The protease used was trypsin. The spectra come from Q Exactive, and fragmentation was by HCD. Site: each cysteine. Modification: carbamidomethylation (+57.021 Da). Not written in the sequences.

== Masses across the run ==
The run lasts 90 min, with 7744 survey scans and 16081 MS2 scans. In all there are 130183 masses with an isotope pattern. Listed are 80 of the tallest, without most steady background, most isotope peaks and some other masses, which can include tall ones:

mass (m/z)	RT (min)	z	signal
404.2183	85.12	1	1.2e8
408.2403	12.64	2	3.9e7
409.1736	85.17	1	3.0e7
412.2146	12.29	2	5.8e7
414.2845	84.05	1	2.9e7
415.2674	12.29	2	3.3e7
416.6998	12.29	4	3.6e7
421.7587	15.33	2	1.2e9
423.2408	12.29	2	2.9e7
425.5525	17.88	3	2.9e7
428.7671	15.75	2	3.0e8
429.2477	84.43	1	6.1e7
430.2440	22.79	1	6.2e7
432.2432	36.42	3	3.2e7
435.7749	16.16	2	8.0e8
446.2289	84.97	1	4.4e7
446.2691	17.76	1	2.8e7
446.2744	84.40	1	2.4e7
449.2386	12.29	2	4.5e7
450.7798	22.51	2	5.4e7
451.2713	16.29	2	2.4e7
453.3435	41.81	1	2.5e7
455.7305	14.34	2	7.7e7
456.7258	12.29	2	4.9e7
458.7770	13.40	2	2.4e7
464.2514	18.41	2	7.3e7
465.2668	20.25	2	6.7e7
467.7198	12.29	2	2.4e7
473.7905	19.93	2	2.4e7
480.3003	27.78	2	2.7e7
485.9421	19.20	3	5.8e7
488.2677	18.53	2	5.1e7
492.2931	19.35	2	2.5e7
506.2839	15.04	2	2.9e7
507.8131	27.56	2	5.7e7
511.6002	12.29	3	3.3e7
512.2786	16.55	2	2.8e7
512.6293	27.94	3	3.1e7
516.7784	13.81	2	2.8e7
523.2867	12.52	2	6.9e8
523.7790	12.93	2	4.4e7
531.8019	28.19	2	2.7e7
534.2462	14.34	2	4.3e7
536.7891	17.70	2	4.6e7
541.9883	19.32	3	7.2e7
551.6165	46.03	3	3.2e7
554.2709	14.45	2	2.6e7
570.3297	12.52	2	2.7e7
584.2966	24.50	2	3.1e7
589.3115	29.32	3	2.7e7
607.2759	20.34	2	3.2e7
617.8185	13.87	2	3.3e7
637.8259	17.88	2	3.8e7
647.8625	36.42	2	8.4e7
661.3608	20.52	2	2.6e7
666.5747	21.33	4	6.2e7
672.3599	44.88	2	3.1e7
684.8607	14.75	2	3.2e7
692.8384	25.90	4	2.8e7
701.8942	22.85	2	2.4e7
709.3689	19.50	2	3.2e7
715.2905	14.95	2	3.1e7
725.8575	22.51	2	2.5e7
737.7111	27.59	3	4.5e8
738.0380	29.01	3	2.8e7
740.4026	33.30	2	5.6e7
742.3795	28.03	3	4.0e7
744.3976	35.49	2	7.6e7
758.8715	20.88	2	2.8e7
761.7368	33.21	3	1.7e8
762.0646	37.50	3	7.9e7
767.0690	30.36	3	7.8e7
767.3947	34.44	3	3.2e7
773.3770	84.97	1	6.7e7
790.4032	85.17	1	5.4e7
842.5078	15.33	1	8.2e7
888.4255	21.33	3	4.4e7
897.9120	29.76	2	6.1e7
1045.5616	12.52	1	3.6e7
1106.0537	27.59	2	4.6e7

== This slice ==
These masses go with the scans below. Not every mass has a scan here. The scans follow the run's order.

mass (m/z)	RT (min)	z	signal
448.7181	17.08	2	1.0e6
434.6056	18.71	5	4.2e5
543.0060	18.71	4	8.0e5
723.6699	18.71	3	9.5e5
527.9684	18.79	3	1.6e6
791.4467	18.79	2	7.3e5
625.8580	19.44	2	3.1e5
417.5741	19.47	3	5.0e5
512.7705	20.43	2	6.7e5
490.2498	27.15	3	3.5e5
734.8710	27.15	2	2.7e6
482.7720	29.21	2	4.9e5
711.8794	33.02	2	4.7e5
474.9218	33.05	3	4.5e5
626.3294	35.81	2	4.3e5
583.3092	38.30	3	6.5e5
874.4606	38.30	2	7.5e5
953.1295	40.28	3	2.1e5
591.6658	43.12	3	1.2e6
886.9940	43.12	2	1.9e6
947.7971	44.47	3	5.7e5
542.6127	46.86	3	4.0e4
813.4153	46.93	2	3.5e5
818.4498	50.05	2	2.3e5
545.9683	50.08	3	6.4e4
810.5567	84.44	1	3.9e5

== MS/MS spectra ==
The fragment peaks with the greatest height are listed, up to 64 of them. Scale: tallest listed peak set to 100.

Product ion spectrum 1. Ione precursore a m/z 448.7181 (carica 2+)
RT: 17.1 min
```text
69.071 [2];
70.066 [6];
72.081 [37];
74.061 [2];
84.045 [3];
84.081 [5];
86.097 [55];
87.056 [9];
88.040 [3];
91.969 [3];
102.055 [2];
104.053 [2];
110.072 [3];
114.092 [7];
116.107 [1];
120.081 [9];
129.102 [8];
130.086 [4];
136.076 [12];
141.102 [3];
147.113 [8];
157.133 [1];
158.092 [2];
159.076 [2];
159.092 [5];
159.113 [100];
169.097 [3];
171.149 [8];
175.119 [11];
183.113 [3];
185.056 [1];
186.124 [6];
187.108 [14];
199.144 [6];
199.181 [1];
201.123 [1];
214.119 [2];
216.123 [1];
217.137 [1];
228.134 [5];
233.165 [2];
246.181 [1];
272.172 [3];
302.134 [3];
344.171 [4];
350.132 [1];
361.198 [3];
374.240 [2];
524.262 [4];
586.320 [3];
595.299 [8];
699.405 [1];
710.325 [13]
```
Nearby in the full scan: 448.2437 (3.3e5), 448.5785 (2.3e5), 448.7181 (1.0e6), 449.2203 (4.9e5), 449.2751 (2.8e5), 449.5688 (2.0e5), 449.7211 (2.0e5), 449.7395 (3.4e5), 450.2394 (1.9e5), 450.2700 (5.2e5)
Peak identities: 175.119 is y1 +R; 361.198 is y2 +W; 524.262 is y3 +Y; 595.299 is y4 +A; 710.325 is y5 +D; 187.108 is b2 +SV; 302.134 is b3 +D; 158.092 is y1-17; 344.171 is y2-17; 169.097 is b2-18; 159.113 is a2; 350.132 is internal DAY; 72.081 is imm. V; 88.040 is imm. D; 136.076 is imm. Y; 159.092 is imm. W
Call: SVDAYWR - 98%

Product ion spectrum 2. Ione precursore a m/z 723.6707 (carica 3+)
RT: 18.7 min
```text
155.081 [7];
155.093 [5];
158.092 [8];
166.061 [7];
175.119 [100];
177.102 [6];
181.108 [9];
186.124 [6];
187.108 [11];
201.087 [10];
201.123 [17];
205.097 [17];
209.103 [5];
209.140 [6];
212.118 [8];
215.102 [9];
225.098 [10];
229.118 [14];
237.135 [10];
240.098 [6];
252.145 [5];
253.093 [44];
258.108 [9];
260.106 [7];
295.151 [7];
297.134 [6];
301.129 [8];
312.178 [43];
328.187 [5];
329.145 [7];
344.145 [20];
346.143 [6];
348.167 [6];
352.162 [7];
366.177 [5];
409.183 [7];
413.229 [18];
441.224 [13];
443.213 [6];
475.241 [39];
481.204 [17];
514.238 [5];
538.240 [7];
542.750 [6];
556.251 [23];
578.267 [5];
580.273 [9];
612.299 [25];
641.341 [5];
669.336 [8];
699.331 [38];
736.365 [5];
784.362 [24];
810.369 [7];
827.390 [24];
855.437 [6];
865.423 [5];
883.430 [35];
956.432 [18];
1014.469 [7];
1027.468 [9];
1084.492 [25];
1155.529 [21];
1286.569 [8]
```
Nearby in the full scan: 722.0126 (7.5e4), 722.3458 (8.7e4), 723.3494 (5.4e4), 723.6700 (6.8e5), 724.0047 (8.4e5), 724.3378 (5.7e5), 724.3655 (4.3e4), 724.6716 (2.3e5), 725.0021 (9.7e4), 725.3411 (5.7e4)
Peak identities: 175.119 is y1 +R; 312.178 is y2 +H; 475.241 is y3 +Y; 612.299 is y4 +H; 699.331 is y5 +S; 827.390 is y6 +Q; 956.432 is y7 +E; 1027.468 is y8 +A; 514.238 is y8(2+); 1084.492 is y9 +G; 542.750 is y9(2+); 1155.529 is y10 +A; 578.267 is y10(2+); 1286.569 is y11 +M; 205.097 is b2 +FG; 441.224 is b4 +VH; 556.251 is b5 +D; 669.336 is b6 +I; 784.362 is b7 +D; 883.430 is b8 +V; 1014.469 is b9 +M; 158.092 is y1-17; 295.151 is y2-17; 810.369 is y6-17; 538.240 is b5-18; 865.423 is b8-18; 177.102 is a2; 413.229 is a4; 641.341 is a6; 855.437 is a8; 187.108 is internal DV-28; 201.087 is internal AE; 201.123 is internal DI-28; 209.140 is internal VH-28; 215.102 is internal DV; 225.098 is internal SH; 229.118 is internal DI; 237.135 is internal VH; 240.098 is internal EQ-18; 253.093 is internal HD; 258.108 is internal EQ; 260.106 is internal MAG; 301.129 is internal HY; 328.187 is internal IDV; 329.145 is internal AEQ; 344.145 is internal DID; 346.143 is internal DVM; 352.162 is internal VHD; 366.177 is internal HDI; 409.183 is internal GVHD; 443.213 is internal DIDV; 481.204 is internal HDID
Call: FGVHDIDVMAGAEQSHYHR - 99%

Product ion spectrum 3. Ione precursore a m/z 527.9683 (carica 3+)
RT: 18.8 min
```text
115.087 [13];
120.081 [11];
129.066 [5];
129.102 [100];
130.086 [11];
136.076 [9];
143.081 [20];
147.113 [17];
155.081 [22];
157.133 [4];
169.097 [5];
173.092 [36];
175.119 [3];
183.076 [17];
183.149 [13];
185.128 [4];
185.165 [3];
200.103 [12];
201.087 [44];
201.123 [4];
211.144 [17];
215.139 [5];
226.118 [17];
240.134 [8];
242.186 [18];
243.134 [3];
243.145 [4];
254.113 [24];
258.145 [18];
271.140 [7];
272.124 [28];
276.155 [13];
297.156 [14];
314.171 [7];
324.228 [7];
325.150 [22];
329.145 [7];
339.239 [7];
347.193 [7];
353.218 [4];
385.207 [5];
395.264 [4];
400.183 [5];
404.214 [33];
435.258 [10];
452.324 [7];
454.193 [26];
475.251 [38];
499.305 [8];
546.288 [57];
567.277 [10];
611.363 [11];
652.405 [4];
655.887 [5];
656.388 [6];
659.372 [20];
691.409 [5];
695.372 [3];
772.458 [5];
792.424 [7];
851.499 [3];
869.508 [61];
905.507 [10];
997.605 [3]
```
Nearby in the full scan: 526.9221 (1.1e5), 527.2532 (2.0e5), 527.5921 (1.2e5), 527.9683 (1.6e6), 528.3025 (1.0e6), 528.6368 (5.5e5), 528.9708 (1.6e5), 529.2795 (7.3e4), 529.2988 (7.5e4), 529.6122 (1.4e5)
Peak identities: 147.113 is y1 +K; 276.155 is y2 +E; 347.193 is y3 +A; 404.214 is y4 +G; 475.251 is y5 +A; 546.288 is y6 +A; 659.372 is y7 +I; 772.458 is y8 +L; 869.508 is y9 +P; 435.258 is y9(2+); 997.605 is y10 +K; 499.305 is y10(2+); 655.887 is y13(2+) +AEL; 691.409 is y14(2+) +A; 201.087 is b2 +EA; 272.124 is b3 +A; 129.102 is y1-18; 130.086 is y1-17; 258.145 is y2-18; 851.499 is y9-18; 611.363 is y12-18(2+); 183.076 is b2-18; 254.113 is b3-18; 325.150 is b4-18; 454.193 is b5-18; 567.277 is b6-18; 695.372 is b7-18; 792.424 is b8-18; 905.507 is b9-18; 173.092 is a2; 115.087 is internal AA-28; 129.066 is internal AG; 143.081 is internal AA; 157.133 is internal IA-28; 183.149 is internal PL-28; 185.128 is internal IA; 200.103 is internal AAG; 211.144 is internal PL; 215.139 is internal EL-28; 242.186 is internal LK; 243.134 is internal EL; 271.140 is internal AAGA; 314.171 is internal AEL; 324.228 is internal PLI; 329.145 is internal AGAE; 339.239 is internal LKP; 385.207 is internal AAEL; 395.264 is internal PLIA; 452.324 is internal LKPL; 656.388 is y13(2+) M+1
Call: EAAAELKPLIAAGAEK - 99%

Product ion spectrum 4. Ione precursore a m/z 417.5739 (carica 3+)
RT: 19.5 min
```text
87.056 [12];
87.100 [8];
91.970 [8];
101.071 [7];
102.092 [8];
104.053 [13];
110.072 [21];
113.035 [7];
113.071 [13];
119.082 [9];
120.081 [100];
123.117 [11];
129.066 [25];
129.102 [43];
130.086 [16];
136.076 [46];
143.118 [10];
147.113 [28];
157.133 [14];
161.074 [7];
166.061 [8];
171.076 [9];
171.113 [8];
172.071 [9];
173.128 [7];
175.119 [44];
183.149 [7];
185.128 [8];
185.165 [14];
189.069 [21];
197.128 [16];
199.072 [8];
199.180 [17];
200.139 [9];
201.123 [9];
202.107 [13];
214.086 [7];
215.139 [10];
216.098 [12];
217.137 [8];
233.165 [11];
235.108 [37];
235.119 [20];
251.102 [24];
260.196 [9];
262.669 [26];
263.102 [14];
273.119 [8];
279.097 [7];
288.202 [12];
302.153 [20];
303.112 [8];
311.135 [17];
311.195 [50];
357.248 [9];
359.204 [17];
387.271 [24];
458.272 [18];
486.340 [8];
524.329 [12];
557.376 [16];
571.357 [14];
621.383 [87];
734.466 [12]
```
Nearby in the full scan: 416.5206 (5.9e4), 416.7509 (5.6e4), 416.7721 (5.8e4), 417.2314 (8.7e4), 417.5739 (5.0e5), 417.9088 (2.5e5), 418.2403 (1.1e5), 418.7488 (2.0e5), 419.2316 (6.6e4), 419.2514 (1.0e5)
Peak identities: 175.119 is y1 +R; 288.202 is y2 +I; 387.271 is y3 +V; 524.329 is y4 +H; 262.669 is y4(2+); 621.383 is y5 +P; 311.195 is y5(2+); 734.466 is y6 +L; 216.098 is b2 +TN; 273.119 is b3 +G; 199.072 is b2-17; 302.153 is internal GML; 303.112 is internal NGM; 87.056 is imm. N; 104.053 is imm. M; 110.072 is imm. H
Call: TNGMLLPHVIR - 99%

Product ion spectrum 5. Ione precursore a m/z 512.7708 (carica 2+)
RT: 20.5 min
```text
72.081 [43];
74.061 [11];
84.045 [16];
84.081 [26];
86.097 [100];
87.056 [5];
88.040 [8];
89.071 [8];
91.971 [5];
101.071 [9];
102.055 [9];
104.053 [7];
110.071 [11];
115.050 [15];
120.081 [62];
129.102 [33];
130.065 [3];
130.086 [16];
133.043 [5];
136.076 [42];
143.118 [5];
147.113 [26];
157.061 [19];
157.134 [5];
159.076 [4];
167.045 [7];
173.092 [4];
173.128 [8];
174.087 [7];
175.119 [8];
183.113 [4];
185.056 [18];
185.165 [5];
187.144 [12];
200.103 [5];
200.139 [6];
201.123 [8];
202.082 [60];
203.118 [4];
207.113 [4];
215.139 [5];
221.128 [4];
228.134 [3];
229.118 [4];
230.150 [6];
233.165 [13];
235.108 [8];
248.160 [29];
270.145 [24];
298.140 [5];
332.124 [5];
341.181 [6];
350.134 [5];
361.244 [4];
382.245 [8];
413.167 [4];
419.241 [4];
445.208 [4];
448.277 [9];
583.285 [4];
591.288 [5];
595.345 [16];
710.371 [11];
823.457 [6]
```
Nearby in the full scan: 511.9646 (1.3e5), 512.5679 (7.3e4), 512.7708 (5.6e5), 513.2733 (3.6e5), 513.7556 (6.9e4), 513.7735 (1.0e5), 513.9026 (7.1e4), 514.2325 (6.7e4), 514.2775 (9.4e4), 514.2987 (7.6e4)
Peak identities: 147.113 is y1 +K; 248.160 is y2 +T; 361.244 is y3 +I; 448.277 is y4 +S; 595.345 is y5 +F; 710.371 is y6 +D; 823.457 is y7 +L; 202.082 is b2 +SN; 129.102 is y1-18; 130.086 is y1-17; 230.150 is y2-18; 185.056 is b2-17; 298.140 is b3-17; 413.167 is b4-17; 174.087 is a2; 173.128 is internal SI-28; 183.113 is internal SI-18; 187.144 is internal IT-28; 200.139 is internal NL-28; 201.123 is internal SI; 207.113 is internal FS-28; 215.139 is internal IT; 228.134 is internal NL; 229.118 is internal LD; 235.108 is internal FS; 332.124 is internal DFS-18; 350.134 is internal DFS; 74.061 is imm. T; 84.081 is imm. K-17; 86.097 is imm. L/I; 87.056 is imm. N; 88.040 is imm. D; 120.081 is imm. F
Call: SNLDFSITK - 99%

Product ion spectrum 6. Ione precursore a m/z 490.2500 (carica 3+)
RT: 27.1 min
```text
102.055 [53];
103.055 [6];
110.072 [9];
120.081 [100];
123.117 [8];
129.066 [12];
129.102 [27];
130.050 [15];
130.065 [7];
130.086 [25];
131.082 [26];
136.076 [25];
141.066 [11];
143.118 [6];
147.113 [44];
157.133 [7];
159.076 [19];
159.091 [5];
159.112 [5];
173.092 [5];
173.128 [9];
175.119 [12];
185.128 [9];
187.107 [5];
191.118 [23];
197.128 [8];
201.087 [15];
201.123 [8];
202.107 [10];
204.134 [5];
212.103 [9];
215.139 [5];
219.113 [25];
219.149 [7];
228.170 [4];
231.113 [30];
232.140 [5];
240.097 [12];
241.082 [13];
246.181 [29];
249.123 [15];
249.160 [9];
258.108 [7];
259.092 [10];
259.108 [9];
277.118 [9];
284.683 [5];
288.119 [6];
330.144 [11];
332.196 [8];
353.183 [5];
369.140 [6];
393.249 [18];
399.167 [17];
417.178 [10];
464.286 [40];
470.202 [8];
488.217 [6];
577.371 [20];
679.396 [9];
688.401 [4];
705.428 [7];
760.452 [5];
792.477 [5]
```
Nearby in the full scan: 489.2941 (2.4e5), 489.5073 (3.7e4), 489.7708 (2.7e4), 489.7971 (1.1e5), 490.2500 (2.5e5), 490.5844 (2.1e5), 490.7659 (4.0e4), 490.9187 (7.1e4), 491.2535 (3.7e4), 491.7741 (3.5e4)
Peak identities: 147.113 is y1 +K; 246.181 is y2 +V; 393.249 is y3 +F; 197.128 is y3(2+); 464.286 is y4 +A; 577.371 is y5 +I; 705.428 is y6 +Q; 277.118 is b2 +EF; 129.102 is y1-18; 130.086 is y1-17; 228.170 is y2-18; 688.401 is y6-17; 259.108 is b2-18; 330.144 is b3-18; 417.178 is b4-18; 488.217 is b5-18; 102.055 is a1; 249.123 is a2; 131.082 is internal AS-28; 141.066 is internal AS-18; 157.133 is internal IA-28; 159.076 is internal AS; 173.092 is internal AE-28; 185.128 is internal IA; 191.118 is internal FA-28; 201.087 is internal AE; 219.113 is internal FA; 240.097 is internal EQ-18; 241.082 is internal EE-18; 258.108 is internal EQ; 259.092 is internal EE; 288.119 is internal SAE; 332.196 is internal IAF; 120.081 is imm. F
Call: EFASAEEQIAFVK - 99%

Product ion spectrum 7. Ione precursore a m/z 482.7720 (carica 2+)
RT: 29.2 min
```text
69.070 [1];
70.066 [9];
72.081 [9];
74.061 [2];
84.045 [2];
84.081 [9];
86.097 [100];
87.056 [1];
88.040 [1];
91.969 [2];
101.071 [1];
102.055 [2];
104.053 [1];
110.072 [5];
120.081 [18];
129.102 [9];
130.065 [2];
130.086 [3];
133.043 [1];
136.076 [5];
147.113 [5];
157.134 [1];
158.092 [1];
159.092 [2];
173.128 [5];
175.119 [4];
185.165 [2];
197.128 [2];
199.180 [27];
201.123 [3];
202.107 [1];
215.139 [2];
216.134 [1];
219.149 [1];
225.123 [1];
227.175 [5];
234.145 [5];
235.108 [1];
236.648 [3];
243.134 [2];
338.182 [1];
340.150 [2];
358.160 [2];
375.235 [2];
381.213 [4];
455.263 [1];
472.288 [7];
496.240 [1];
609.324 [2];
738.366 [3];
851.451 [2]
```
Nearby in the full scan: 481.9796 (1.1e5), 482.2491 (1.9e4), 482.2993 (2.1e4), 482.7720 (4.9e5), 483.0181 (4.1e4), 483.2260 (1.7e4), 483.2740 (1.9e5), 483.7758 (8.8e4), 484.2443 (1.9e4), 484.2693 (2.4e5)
Peak identities: 147.113 is y1 +K; 234.145 is y2 +S; 381.213 is y3 +F; 496.240 is y4 +D; 609.324 is y5 +L; 738.366 is y6 +E; 851.451 is y7 +L; 227.175 is b2 +LL; 129.102 is y1-18; 130.086 is y1-17; 216.134 is y2-18; 199.180 is a2; 215.139 is internal LE-28; 225.123 is internal LE-18; 235.108 is internal FS; 243.134 is internal LE; 340.150 is internal ELD-18; 358.160 is internal ELD; 84.045 is imm. E-18; 84.081 is imm. K-17; 86.097 is imm. L/I; 88.040 is imm. D; 102.055 is imm. E; 120.081 is imm. F
Call: LLELDFSK - 99%

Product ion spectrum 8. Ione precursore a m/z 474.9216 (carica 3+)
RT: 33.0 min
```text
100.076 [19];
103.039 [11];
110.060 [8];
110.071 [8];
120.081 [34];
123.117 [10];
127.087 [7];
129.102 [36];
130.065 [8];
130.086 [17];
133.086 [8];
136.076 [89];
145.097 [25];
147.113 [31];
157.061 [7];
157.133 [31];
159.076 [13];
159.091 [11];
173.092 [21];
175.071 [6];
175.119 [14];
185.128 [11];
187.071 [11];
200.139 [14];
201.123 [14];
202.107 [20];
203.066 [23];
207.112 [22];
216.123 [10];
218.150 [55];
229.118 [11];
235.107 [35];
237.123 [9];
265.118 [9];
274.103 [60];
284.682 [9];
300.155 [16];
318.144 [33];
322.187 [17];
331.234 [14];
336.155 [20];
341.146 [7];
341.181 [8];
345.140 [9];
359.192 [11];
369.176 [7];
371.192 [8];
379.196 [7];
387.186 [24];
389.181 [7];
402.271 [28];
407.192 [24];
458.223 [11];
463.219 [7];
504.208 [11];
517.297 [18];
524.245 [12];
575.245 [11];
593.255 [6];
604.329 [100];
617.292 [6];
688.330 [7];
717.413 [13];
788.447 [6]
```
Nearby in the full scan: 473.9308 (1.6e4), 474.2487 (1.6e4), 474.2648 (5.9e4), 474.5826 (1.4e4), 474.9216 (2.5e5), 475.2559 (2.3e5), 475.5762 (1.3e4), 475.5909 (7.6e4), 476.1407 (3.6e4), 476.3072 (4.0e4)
Peak identities: 147.113 is y1 +K; 218.150 is y2 +A; 331.234 is y3 +L; 402.271 is y4 +A; 517.297 is y5 +D; 604.329 is y6 +S; 717.413 is y7 +I; 788.447 is y8 +A; 173.092 is b2 +AT; 336.155 is b3 +Y; 407.192 is b4 +A; 129.102 is y1-18; 130.086 is y1-17; 200.139 is y2-18; 201.123 is y2-17; 318.144 is b3-18; 389.181 is b4-18; 617.292 is b6-18; 688.330 is b7-18; 145.097 is a2; 379.196 is a4; 157.133 is internal AI-28; 159.076 is internal DA-28; 175.071 is internal SD-28; 185.128 is internal AI; 187.071 is internal DA; 203.066 is internal SD; 207.112 is internal YA-28; 229.118 is internal ID; 235.107 is internal YA; 237.123 is internal TY-28; 265.118 is internal TY; 274.103 is internal SDA; 300.155 is internal AID; 371.192 is internal AIDA; 387.186 is internal DAIS; 463.219 is internal YAID; 136.076 is imm. Y
Call: ATYAIDAISDALAK - 99%

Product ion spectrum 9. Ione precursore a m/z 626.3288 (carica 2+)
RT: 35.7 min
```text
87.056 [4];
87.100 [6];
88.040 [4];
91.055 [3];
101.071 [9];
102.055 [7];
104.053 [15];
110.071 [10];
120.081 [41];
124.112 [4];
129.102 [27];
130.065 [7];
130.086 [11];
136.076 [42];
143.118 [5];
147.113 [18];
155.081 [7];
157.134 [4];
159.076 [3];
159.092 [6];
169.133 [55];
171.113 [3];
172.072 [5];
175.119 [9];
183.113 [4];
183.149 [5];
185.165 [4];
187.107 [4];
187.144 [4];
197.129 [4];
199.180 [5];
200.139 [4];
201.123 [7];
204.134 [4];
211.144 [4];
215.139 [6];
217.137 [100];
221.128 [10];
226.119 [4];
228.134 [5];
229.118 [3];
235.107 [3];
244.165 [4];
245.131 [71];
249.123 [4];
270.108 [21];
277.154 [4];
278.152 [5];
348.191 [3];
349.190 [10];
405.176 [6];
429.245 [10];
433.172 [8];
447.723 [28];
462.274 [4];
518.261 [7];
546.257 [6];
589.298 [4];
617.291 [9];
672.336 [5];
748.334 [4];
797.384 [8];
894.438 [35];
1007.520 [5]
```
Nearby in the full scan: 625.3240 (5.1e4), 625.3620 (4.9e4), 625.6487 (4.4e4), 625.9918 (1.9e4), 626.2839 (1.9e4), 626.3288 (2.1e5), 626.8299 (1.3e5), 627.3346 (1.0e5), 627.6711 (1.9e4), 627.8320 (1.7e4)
Peak identities: 147.113 is y1 +K; 278.152 is y2 +M; 349.190 is y3 +A; 462.274 is y4 +L; 797.384 is y7 +GDY; 894.438 is y8 +P; 447.723 is y8(2+); 1007.520 is y9 +L; 245.131 is b2 +IM; 129.102 is y1-18; 130.086 is y1-17; 217.137 is a2; 155.081 is internal PG; 183.149 is internal LP-28; 211.144 is internal LP; 270.108 is internal PGD; 277.154 is internal YL; 348.191 is internal YLA; 433.172 is internal PGDY; 546.257 is internal PGDYL; 617.291 is internal PGDYLA; 88.040 is imm. D; 104.053 is imm. M; 136.076 is imm. Y
Call: IMLPGDYLAMK - 99%

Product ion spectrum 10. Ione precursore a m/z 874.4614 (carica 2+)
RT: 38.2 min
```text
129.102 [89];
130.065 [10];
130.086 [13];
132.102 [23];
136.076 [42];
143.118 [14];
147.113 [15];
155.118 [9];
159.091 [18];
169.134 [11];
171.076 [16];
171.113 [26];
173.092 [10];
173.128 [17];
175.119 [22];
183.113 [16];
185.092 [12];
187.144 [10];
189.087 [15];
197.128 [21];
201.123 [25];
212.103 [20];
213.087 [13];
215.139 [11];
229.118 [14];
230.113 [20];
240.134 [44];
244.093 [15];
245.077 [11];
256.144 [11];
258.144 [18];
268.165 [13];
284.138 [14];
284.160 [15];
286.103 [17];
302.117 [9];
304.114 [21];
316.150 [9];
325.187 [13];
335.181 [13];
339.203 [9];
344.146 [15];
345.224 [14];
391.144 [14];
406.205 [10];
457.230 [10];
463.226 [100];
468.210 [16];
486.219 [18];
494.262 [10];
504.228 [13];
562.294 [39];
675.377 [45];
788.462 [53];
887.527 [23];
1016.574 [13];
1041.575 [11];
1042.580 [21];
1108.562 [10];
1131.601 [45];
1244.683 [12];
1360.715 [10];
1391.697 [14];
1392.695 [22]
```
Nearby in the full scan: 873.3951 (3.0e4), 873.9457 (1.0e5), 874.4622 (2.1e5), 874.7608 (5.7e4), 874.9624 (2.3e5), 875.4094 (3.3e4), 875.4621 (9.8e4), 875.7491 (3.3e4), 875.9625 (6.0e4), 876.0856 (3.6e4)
Peak identities: 175.119 is y1 +R; 406.205 is y4 +GSS; 463.226 is y5 +G; 562.294 is y6 +V; 675.377 is y7 +L; 788.462 is y8 +I; 887.527 is y9 +V; 1016.574 is y10 +E; 1131.601 is y11 +D; 1244.683 is y12 +I; 201.123 is b2 +LS; 504.228 is b5 +TSD; 183.113 is b2-18; 284.160 is b3-18; 486.219 is b5-18; 173.128 is a2; 286.103 is internal TSD-18; 304.114 is internal TSD; 316.150 is internal SDI; 344.146 is internal DID; 391.144 is internal STSD; 457.230 is internal IDEV
Call: LSTSDIDEVILVGGSSR - 99%

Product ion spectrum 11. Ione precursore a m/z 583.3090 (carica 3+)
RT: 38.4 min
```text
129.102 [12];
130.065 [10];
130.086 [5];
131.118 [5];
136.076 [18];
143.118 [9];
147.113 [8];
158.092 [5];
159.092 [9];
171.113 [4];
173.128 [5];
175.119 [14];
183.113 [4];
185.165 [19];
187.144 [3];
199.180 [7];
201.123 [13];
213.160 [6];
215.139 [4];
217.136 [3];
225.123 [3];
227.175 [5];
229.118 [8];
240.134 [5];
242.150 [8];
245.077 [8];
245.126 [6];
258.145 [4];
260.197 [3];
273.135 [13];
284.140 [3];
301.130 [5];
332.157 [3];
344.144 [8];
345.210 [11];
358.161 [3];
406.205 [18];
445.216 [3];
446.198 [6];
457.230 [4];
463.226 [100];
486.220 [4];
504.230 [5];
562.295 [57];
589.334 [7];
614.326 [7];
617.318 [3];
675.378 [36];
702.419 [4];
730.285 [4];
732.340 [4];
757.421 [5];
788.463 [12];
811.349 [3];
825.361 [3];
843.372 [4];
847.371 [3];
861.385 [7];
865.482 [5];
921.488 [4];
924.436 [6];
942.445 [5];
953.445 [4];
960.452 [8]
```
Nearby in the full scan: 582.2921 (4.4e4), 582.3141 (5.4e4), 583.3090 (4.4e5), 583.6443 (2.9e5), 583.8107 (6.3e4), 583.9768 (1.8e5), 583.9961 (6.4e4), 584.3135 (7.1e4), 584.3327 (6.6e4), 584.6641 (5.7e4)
Same neutral mass as scan 10, at another charge and at about the same time. The peaks in common include scan 10's b2, b5, y1, y4, y5, y6, y7 and y8.
Peak identities: 175.119 is y1 +R; 406.205 is y4 +GSS; 463.226 is y5 +G; 562.295 is y6 +V; 675.378 is y7 +L; 788.463 is y8 +I; 201.123 is b2 +LS; 504.230 is b5 +TSD; 617.318 is b6 +I; 732.340 is b7 +D; 861.385 is b8 +E; 960.452 is b9 +V; 158.092 is y1-17; 245.126 is y2-17; 332.157 is y3-17; 445.216 is y5-18; 446.198 is y5-17; 273.135 is y6-17(2+); 614.326 is y12-17(2+); 183.113 is b2-18; 486.220 is b5-18; 843.372 is b8-18; 942.445 is b9-18; 173.128 is a2; 185.165 is internal VI-28; 199.180 is internal IL-28; 213.160 is internal VI; 227.175 is internal IL; 229.118 is internal DI; 245.077 is internal DE; 344.144 is internal DID; 358.161 is internal IDE; 457.230 is internal IDEV
Call: LSTSDIDEVILVGGSSR - 99%

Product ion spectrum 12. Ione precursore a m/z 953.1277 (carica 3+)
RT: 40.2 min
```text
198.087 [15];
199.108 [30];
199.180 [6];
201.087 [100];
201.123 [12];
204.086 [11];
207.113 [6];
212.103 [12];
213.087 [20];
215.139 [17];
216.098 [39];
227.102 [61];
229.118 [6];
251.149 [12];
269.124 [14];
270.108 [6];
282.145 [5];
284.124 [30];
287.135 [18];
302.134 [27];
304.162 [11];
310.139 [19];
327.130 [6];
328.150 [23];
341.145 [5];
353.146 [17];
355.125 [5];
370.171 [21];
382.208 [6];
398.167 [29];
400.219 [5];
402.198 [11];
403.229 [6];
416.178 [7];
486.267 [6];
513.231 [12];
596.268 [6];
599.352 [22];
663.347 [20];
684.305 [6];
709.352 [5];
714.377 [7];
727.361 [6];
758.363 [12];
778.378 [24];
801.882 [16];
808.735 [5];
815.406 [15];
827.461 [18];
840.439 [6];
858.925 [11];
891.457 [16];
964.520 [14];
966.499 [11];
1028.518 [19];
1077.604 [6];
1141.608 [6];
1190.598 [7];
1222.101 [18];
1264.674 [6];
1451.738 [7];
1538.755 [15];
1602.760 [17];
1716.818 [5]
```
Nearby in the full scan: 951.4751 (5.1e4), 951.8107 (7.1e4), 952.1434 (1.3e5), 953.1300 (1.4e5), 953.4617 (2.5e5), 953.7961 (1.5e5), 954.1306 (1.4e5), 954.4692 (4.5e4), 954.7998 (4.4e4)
Peak identities: 304.162 is y2 +ER; 403.229 is y3 +V; 663.347 is y5 +IM[Oxidation]; 778.378 is y6 +D; 891.457 is y7 +L; 1028.518 is y8 +H; 1141.608 is y9 +L; 758.363 is y13(2+); 1602.760 is y14 +S; 801.882 is y14(2+); 201.087 is b2 +AE; 302.134 is b3 +T; 416.178 is b4 +N; 513.231 is b5 +P; 287.135 is y2-17; 486.267 is y4-64; 599.352 is y5-64; 714.377 is y6-64; 827.461 is y7-64; 964.520 is y8-64; 1077.604 is y9-64; 1451.738 is y13-64; 1538.755 is y14-64; 284.124 is b3-18; 398.167 is b4-18; 310.139 is internal PET-18; 328.150 is internal PET; 341.145 is internal NPE; 400.219 is internal GQTL
Call: AETNPETGQTLISGMGELHLDIM[Oxidation]VER - 99%

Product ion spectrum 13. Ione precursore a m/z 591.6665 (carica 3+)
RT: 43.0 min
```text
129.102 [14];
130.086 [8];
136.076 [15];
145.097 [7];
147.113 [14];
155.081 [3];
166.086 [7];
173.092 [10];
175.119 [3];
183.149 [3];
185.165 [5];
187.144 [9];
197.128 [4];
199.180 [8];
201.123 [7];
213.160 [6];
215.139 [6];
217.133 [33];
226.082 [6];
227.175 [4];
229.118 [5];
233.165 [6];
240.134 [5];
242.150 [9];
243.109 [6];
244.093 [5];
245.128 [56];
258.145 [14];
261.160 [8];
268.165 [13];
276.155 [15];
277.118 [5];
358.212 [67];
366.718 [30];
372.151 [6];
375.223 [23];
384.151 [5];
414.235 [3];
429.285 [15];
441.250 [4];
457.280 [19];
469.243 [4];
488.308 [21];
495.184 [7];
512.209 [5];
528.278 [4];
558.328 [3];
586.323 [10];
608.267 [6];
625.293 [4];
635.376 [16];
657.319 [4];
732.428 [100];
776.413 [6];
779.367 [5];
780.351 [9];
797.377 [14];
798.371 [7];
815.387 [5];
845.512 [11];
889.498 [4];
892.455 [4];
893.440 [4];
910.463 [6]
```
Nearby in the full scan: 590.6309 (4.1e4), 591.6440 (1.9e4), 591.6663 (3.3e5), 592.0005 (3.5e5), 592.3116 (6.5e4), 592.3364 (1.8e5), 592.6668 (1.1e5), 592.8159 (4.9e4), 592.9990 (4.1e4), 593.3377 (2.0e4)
Peak identities: 147.113 is y1 +K; 276.155 is y2 +E; 375.223 is y3 +V; 488.308 is y4 +L; 635.376 is y5 +F; 732.428 is y6 +P; 366.718 is y6(2+); 845.512 is y7 +L; 173.092 is b2 +AT; 414.235 is b4 +IQ; 528.278 is b5 +N; 657.319 is b6 +E; 815.387 is b8 +GT; 129.102 is y1-18; 130.086 is y1-17; 258.145 is y2-18; 155.081 is b2-18; 268.165 is b3-18; 797.377 is b8-18; 910.463 is b9-18; 145.097 is a2; 185.165 is internal LV-28; 187.144 is internal TI-28; 197.128 is internal TI-18; 199.180 is internal LL-28; 201.123 is internal VE-28; 213.160 is internal LV; 215.139 is internal TI; 217.133 is internal PF-28; 226.082 is internal NE-18; 227.175 is internal LL; 229.118 is internal VE; 233.165 is internal FL-28; 242.150 is internal IQ; 243.109 is internal QN; 244.093 is internal NE; 245.128 is internal PF; 261.160 is internal FL; 358.212 is internal LPF; 372.151 is internal QNE; 457.280 is internal PFLV; 586.323 is internal PFLVE
Call: ATIQNEGTLLPFLVEK - 99%

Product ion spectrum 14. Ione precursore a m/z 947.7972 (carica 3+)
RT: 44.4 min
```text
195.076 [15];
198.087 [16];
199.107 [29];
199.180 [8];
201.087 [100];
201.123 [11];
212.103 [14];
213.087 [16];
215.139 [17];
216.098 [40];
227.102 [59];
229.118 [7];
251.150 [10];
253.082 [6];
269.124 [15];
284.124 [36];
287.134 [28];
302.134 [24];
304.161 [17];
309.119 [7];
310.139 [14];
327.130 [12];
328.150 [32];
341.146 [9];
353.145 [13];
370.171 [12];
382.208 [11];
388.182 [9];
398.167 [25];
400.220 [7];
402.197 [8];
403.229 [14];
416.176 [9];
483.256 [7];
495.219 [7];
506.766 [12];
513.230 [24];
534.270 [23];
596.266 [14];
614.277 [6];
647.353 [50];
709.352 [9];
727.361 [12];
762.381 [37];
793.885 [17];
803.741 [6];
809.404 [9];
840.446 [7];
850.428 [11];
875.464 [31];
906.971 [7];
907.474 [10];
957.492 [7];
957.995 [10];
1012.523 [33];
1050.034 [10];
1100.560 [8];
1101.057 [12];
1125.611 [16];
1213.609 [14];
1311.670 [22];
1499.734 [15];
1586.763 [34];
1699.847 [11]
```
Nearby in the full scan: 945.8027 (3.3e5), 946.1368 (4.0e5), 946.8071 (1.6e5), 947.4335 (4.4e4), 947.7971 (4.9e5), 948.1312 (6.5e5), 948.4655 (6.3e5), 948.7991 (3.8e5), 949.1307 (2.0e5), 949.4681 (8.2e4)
Compared with scan 12, the neutral mass is about 15.99 Da lighter. Recurring here: scan 12's b2, b3, b4, b5, y2 and y3. Shifted by that mass: that scan's y5 to 647.353, y6 to 762.381, y7 to 875.464, y8 to 1012.523, y9 to 1125.611.
Peak identities: 304.161 is y2 +ER; 403.229 is y3 +V; 534.270 is y4 +M; 647.353 is y5 +I; 762.381 is y6 +D; 875.464 is y7 +L; 1012.523 is y8 +H; 506.766 is y8(2+); 1125.611 is y9 +L; 1311.670 is y11 +GE; 1499.734 is y13 +GM; 1586.763 is y14 +S; 793.885 is y14(2+); 1699.847 is y15 +I; 850.428 is y15(2+); 906.971 is y16(2+) +L; 957.492 is y17(2+) +T; 1050.034 is y19(2+) +GQ; 1100.560 is y20(2+) +T; 1213.609 is y22(2+) +PE; 201.087 is b2 +AE; 302.134 is b3 +T; 416.176 is b4 +N; 513.230 is b5 +P; 287.134 is y2-17; 284.124 is b3-18; 398.167 is b4-18; 495.219 is b5-18; 388.182 is a4; 198.087 is internal TN-18; 199.107 is internal PE-28; 201.123 is internal IS; 212.103 is internal NP; 215.139 is internal TL; 216.098 is internal TN; 227.102 is internal PE; 229.118 is internal LD; 251.150 is internal LH; 310.139 is internal PET-18; 328.150 is internal PET; 341.146 is internal NPE; 400.220 is internal GQTL; 614.277 is internal PETGQT; 907.474 is y16(2+) M+1; 957.995 is y17(2+) M+1; 1101.057 is y20(2+) M+1
Call: AETNPETGQTLISGMGELHLDIMVER - 99%

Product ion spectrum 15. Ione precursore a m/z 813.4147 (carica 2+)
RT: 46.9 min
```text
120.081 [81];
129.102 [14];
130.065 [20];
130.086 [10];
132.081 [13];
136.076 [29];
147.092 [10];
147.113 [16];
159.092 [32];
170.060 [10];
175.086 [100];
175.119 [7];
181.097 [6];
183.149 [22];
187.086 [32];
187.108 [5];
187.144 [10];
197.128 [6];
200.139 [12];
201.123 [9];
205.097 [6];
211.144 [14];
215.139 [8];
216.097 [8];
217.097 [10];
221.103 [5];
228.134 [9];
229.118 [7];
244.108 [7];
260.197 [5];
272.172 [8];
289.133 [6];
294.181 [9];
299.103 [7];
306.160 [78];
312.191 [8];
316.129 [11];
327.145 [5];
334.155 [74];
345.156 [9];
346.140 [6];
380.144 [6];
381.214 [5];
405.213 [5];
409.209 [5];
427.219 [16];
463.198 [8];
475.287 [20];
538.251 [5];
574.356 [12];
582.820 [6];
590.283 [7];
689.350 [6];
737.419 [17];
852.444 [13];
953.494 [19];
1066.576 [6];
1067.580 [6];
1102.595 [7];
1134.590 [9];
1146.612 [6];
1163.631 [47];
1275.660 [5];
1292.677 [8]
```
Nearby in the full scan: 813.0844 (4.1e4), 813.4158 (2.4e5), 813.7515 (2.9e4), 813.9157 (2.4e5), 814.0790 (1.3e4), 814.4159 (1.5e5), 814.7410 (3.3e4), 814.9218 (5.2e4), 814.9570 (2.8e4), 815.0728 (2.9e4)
Peak identities: 147.113 is y1 +K; 260.197 is y2 +L; 475.287 is y4 +NT; 574.356 is y5 +V; 737.419 is y6 +Y; 852.444 is y7 +D; 953.494 is y8 +T; 1066.576 is y9 +L; 1163.631 is y10 +P; 1292.677 is y11 +E; 334.155 is b2 +FW; 463.198 is b3 +E; 129.102 is y1-18; 130.086 is y1-17; 1146.612 is y10-17; 306.160 is a2; 183.149 is internal PL-28; 187.144 is internal LT-28; 197.128 is internal LT-18; 211.144 is internal PL; 215.139 is internal LT; 216.097 is internal NT; 294.181 is internal PLT-18; 312.191 is internal PLT; 316.129 is internal WE; 380.144 is internal TDY; 427.219 is internal PLTD; 590.283 is internal PLTDY; 689.350 is internal PLTDYV; 120.081 is imm. F; 136.076 is imm. Y; 159.092 is imm. W; 1067.580 is y9 M+1
Call: FWEPLTDYVNTLK - 99%

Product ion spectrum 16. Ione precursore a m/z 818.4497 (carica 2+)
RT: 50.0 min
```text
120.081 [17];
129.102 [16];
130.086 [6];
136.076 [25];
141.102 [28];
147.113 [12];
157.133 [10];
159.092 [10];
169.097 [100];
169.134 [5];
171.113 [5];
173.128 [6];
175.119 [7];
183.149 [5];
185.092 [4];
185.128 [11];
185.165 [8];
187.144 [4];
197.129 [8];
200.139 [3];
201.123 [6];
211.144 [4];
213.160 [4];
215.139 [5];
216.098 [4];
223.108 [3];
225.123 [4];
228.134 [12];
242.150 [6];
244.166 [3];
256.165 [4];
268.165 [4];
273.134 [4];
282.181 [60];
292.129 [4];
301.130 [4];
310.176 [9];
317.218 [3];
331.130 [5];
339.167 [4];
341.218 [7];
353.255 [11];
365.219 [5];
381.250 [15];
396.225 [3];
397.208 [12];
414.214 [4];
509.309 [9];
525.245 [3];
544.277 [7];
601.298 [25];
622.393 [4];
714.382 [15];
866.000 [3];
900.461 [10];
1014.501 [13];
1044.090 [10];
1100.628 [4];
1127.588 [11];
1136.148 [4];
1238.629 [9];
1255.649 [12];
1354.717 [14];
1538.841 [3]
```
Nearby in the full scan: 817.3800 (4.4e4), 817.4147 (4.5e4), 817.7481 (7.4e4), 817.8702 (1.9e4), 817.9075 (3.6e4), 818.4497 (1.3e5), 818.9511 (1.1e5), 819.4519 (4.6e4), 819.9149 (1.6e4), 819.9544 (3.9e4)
Peak identities: 147.113 is y1 +K; 310.176 is y2 +Y; 397.208 is y3 +S; 544.277 is y4 +F; 601.298 is y5 +G; 714.382 is y6 +L; 900.461 is y7 +W; 1014.501 is y8 +N; 1127.588 is y9 +L; 1255.649 is y10 +Q; 1354.717 is y11 +V; 1538.841 is y13 +AI; 169.097 is b2 +PA; 282.181 is b3 +I; 381.250 is b4 +V; 509.309 is b5 +Q; 622.393 is b6 +L; 129.102 is y1-18; 130.086 is y1-17; 1238.629 is y10-17; 141.102 is a2; 353.255 is a4; 157.133 is internal AI-28; 171.113 is internal LG; 185.128 is internal AI; 185.165 is internal IV-28; 200.139 is internal VQ-28; 213.160 is internal IV; 228.134 is internal VQ; 242.150 is internal QL; 273.134 is internal NW-28; 292.129 is internal GFS; 301.130 is internal NW; 341.218 is internal IVQ; 414.214 is internal LNW; 120.081 is imm. F; 136.076 is imm. Y; 159.092 is imm. W
Call: PAIVQLNWLGFSYK - 99%

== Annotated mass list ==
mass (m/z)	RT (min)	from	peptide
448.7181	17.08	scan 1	SVDAYWR
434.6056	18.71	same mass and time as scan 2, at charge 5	FGVHDIDVMAGAEQSHYHR
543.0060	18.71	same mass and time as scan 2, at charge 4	FGVHDIDVMAGAEQSHYHR
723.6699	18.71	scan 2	FGVHDIDVMAGAEQSHYHR
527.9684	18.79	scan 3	EAAAELKPLIAAGAEK
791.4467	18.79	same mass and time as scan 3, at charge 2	EAAAELKPLIAAGAEK
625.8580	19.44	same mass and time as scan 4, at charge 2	TNGMLLPHVIR
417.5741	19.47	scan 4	TNGMLLPHVIR
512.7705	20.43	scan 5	SNLDFSITK
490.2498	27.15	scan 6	EFASAEEQIAFVK
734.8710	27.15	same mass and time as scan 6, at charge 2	EFASAEEQIAFVK
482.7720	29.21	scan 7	LLELDFSK
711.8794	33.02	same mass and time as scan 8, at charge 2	ATYAIDAISDALAK
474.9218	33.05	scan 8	ATYAIDAISDALAK
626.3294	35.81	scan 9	IMLPGDYLAMK
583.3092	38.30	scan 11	LSTSDIDEVILVGGSSR
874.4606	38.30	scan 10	LSTSDIDEVILVGGSSR
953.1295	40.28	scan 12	AETNPETGQTLISGMGELHLDIM[Oxidation]VER
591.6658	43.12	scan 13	ATIQNEGTLLPFLVEK
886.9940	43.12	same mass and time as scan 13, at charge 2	ATIQNEGTLLPFLVEK
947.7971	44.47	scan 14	AETNPETGQTLISGMGELHLDIMVER
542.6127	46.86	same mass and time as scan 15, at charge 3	FWEPLTDYVNTLK
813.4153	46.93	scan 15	FWEPLTDYVNTLK
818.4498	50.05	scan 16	PAIVQLNWLGFSYK
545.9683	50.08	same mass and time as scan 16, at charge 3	PAIVQLNWLGFSYK
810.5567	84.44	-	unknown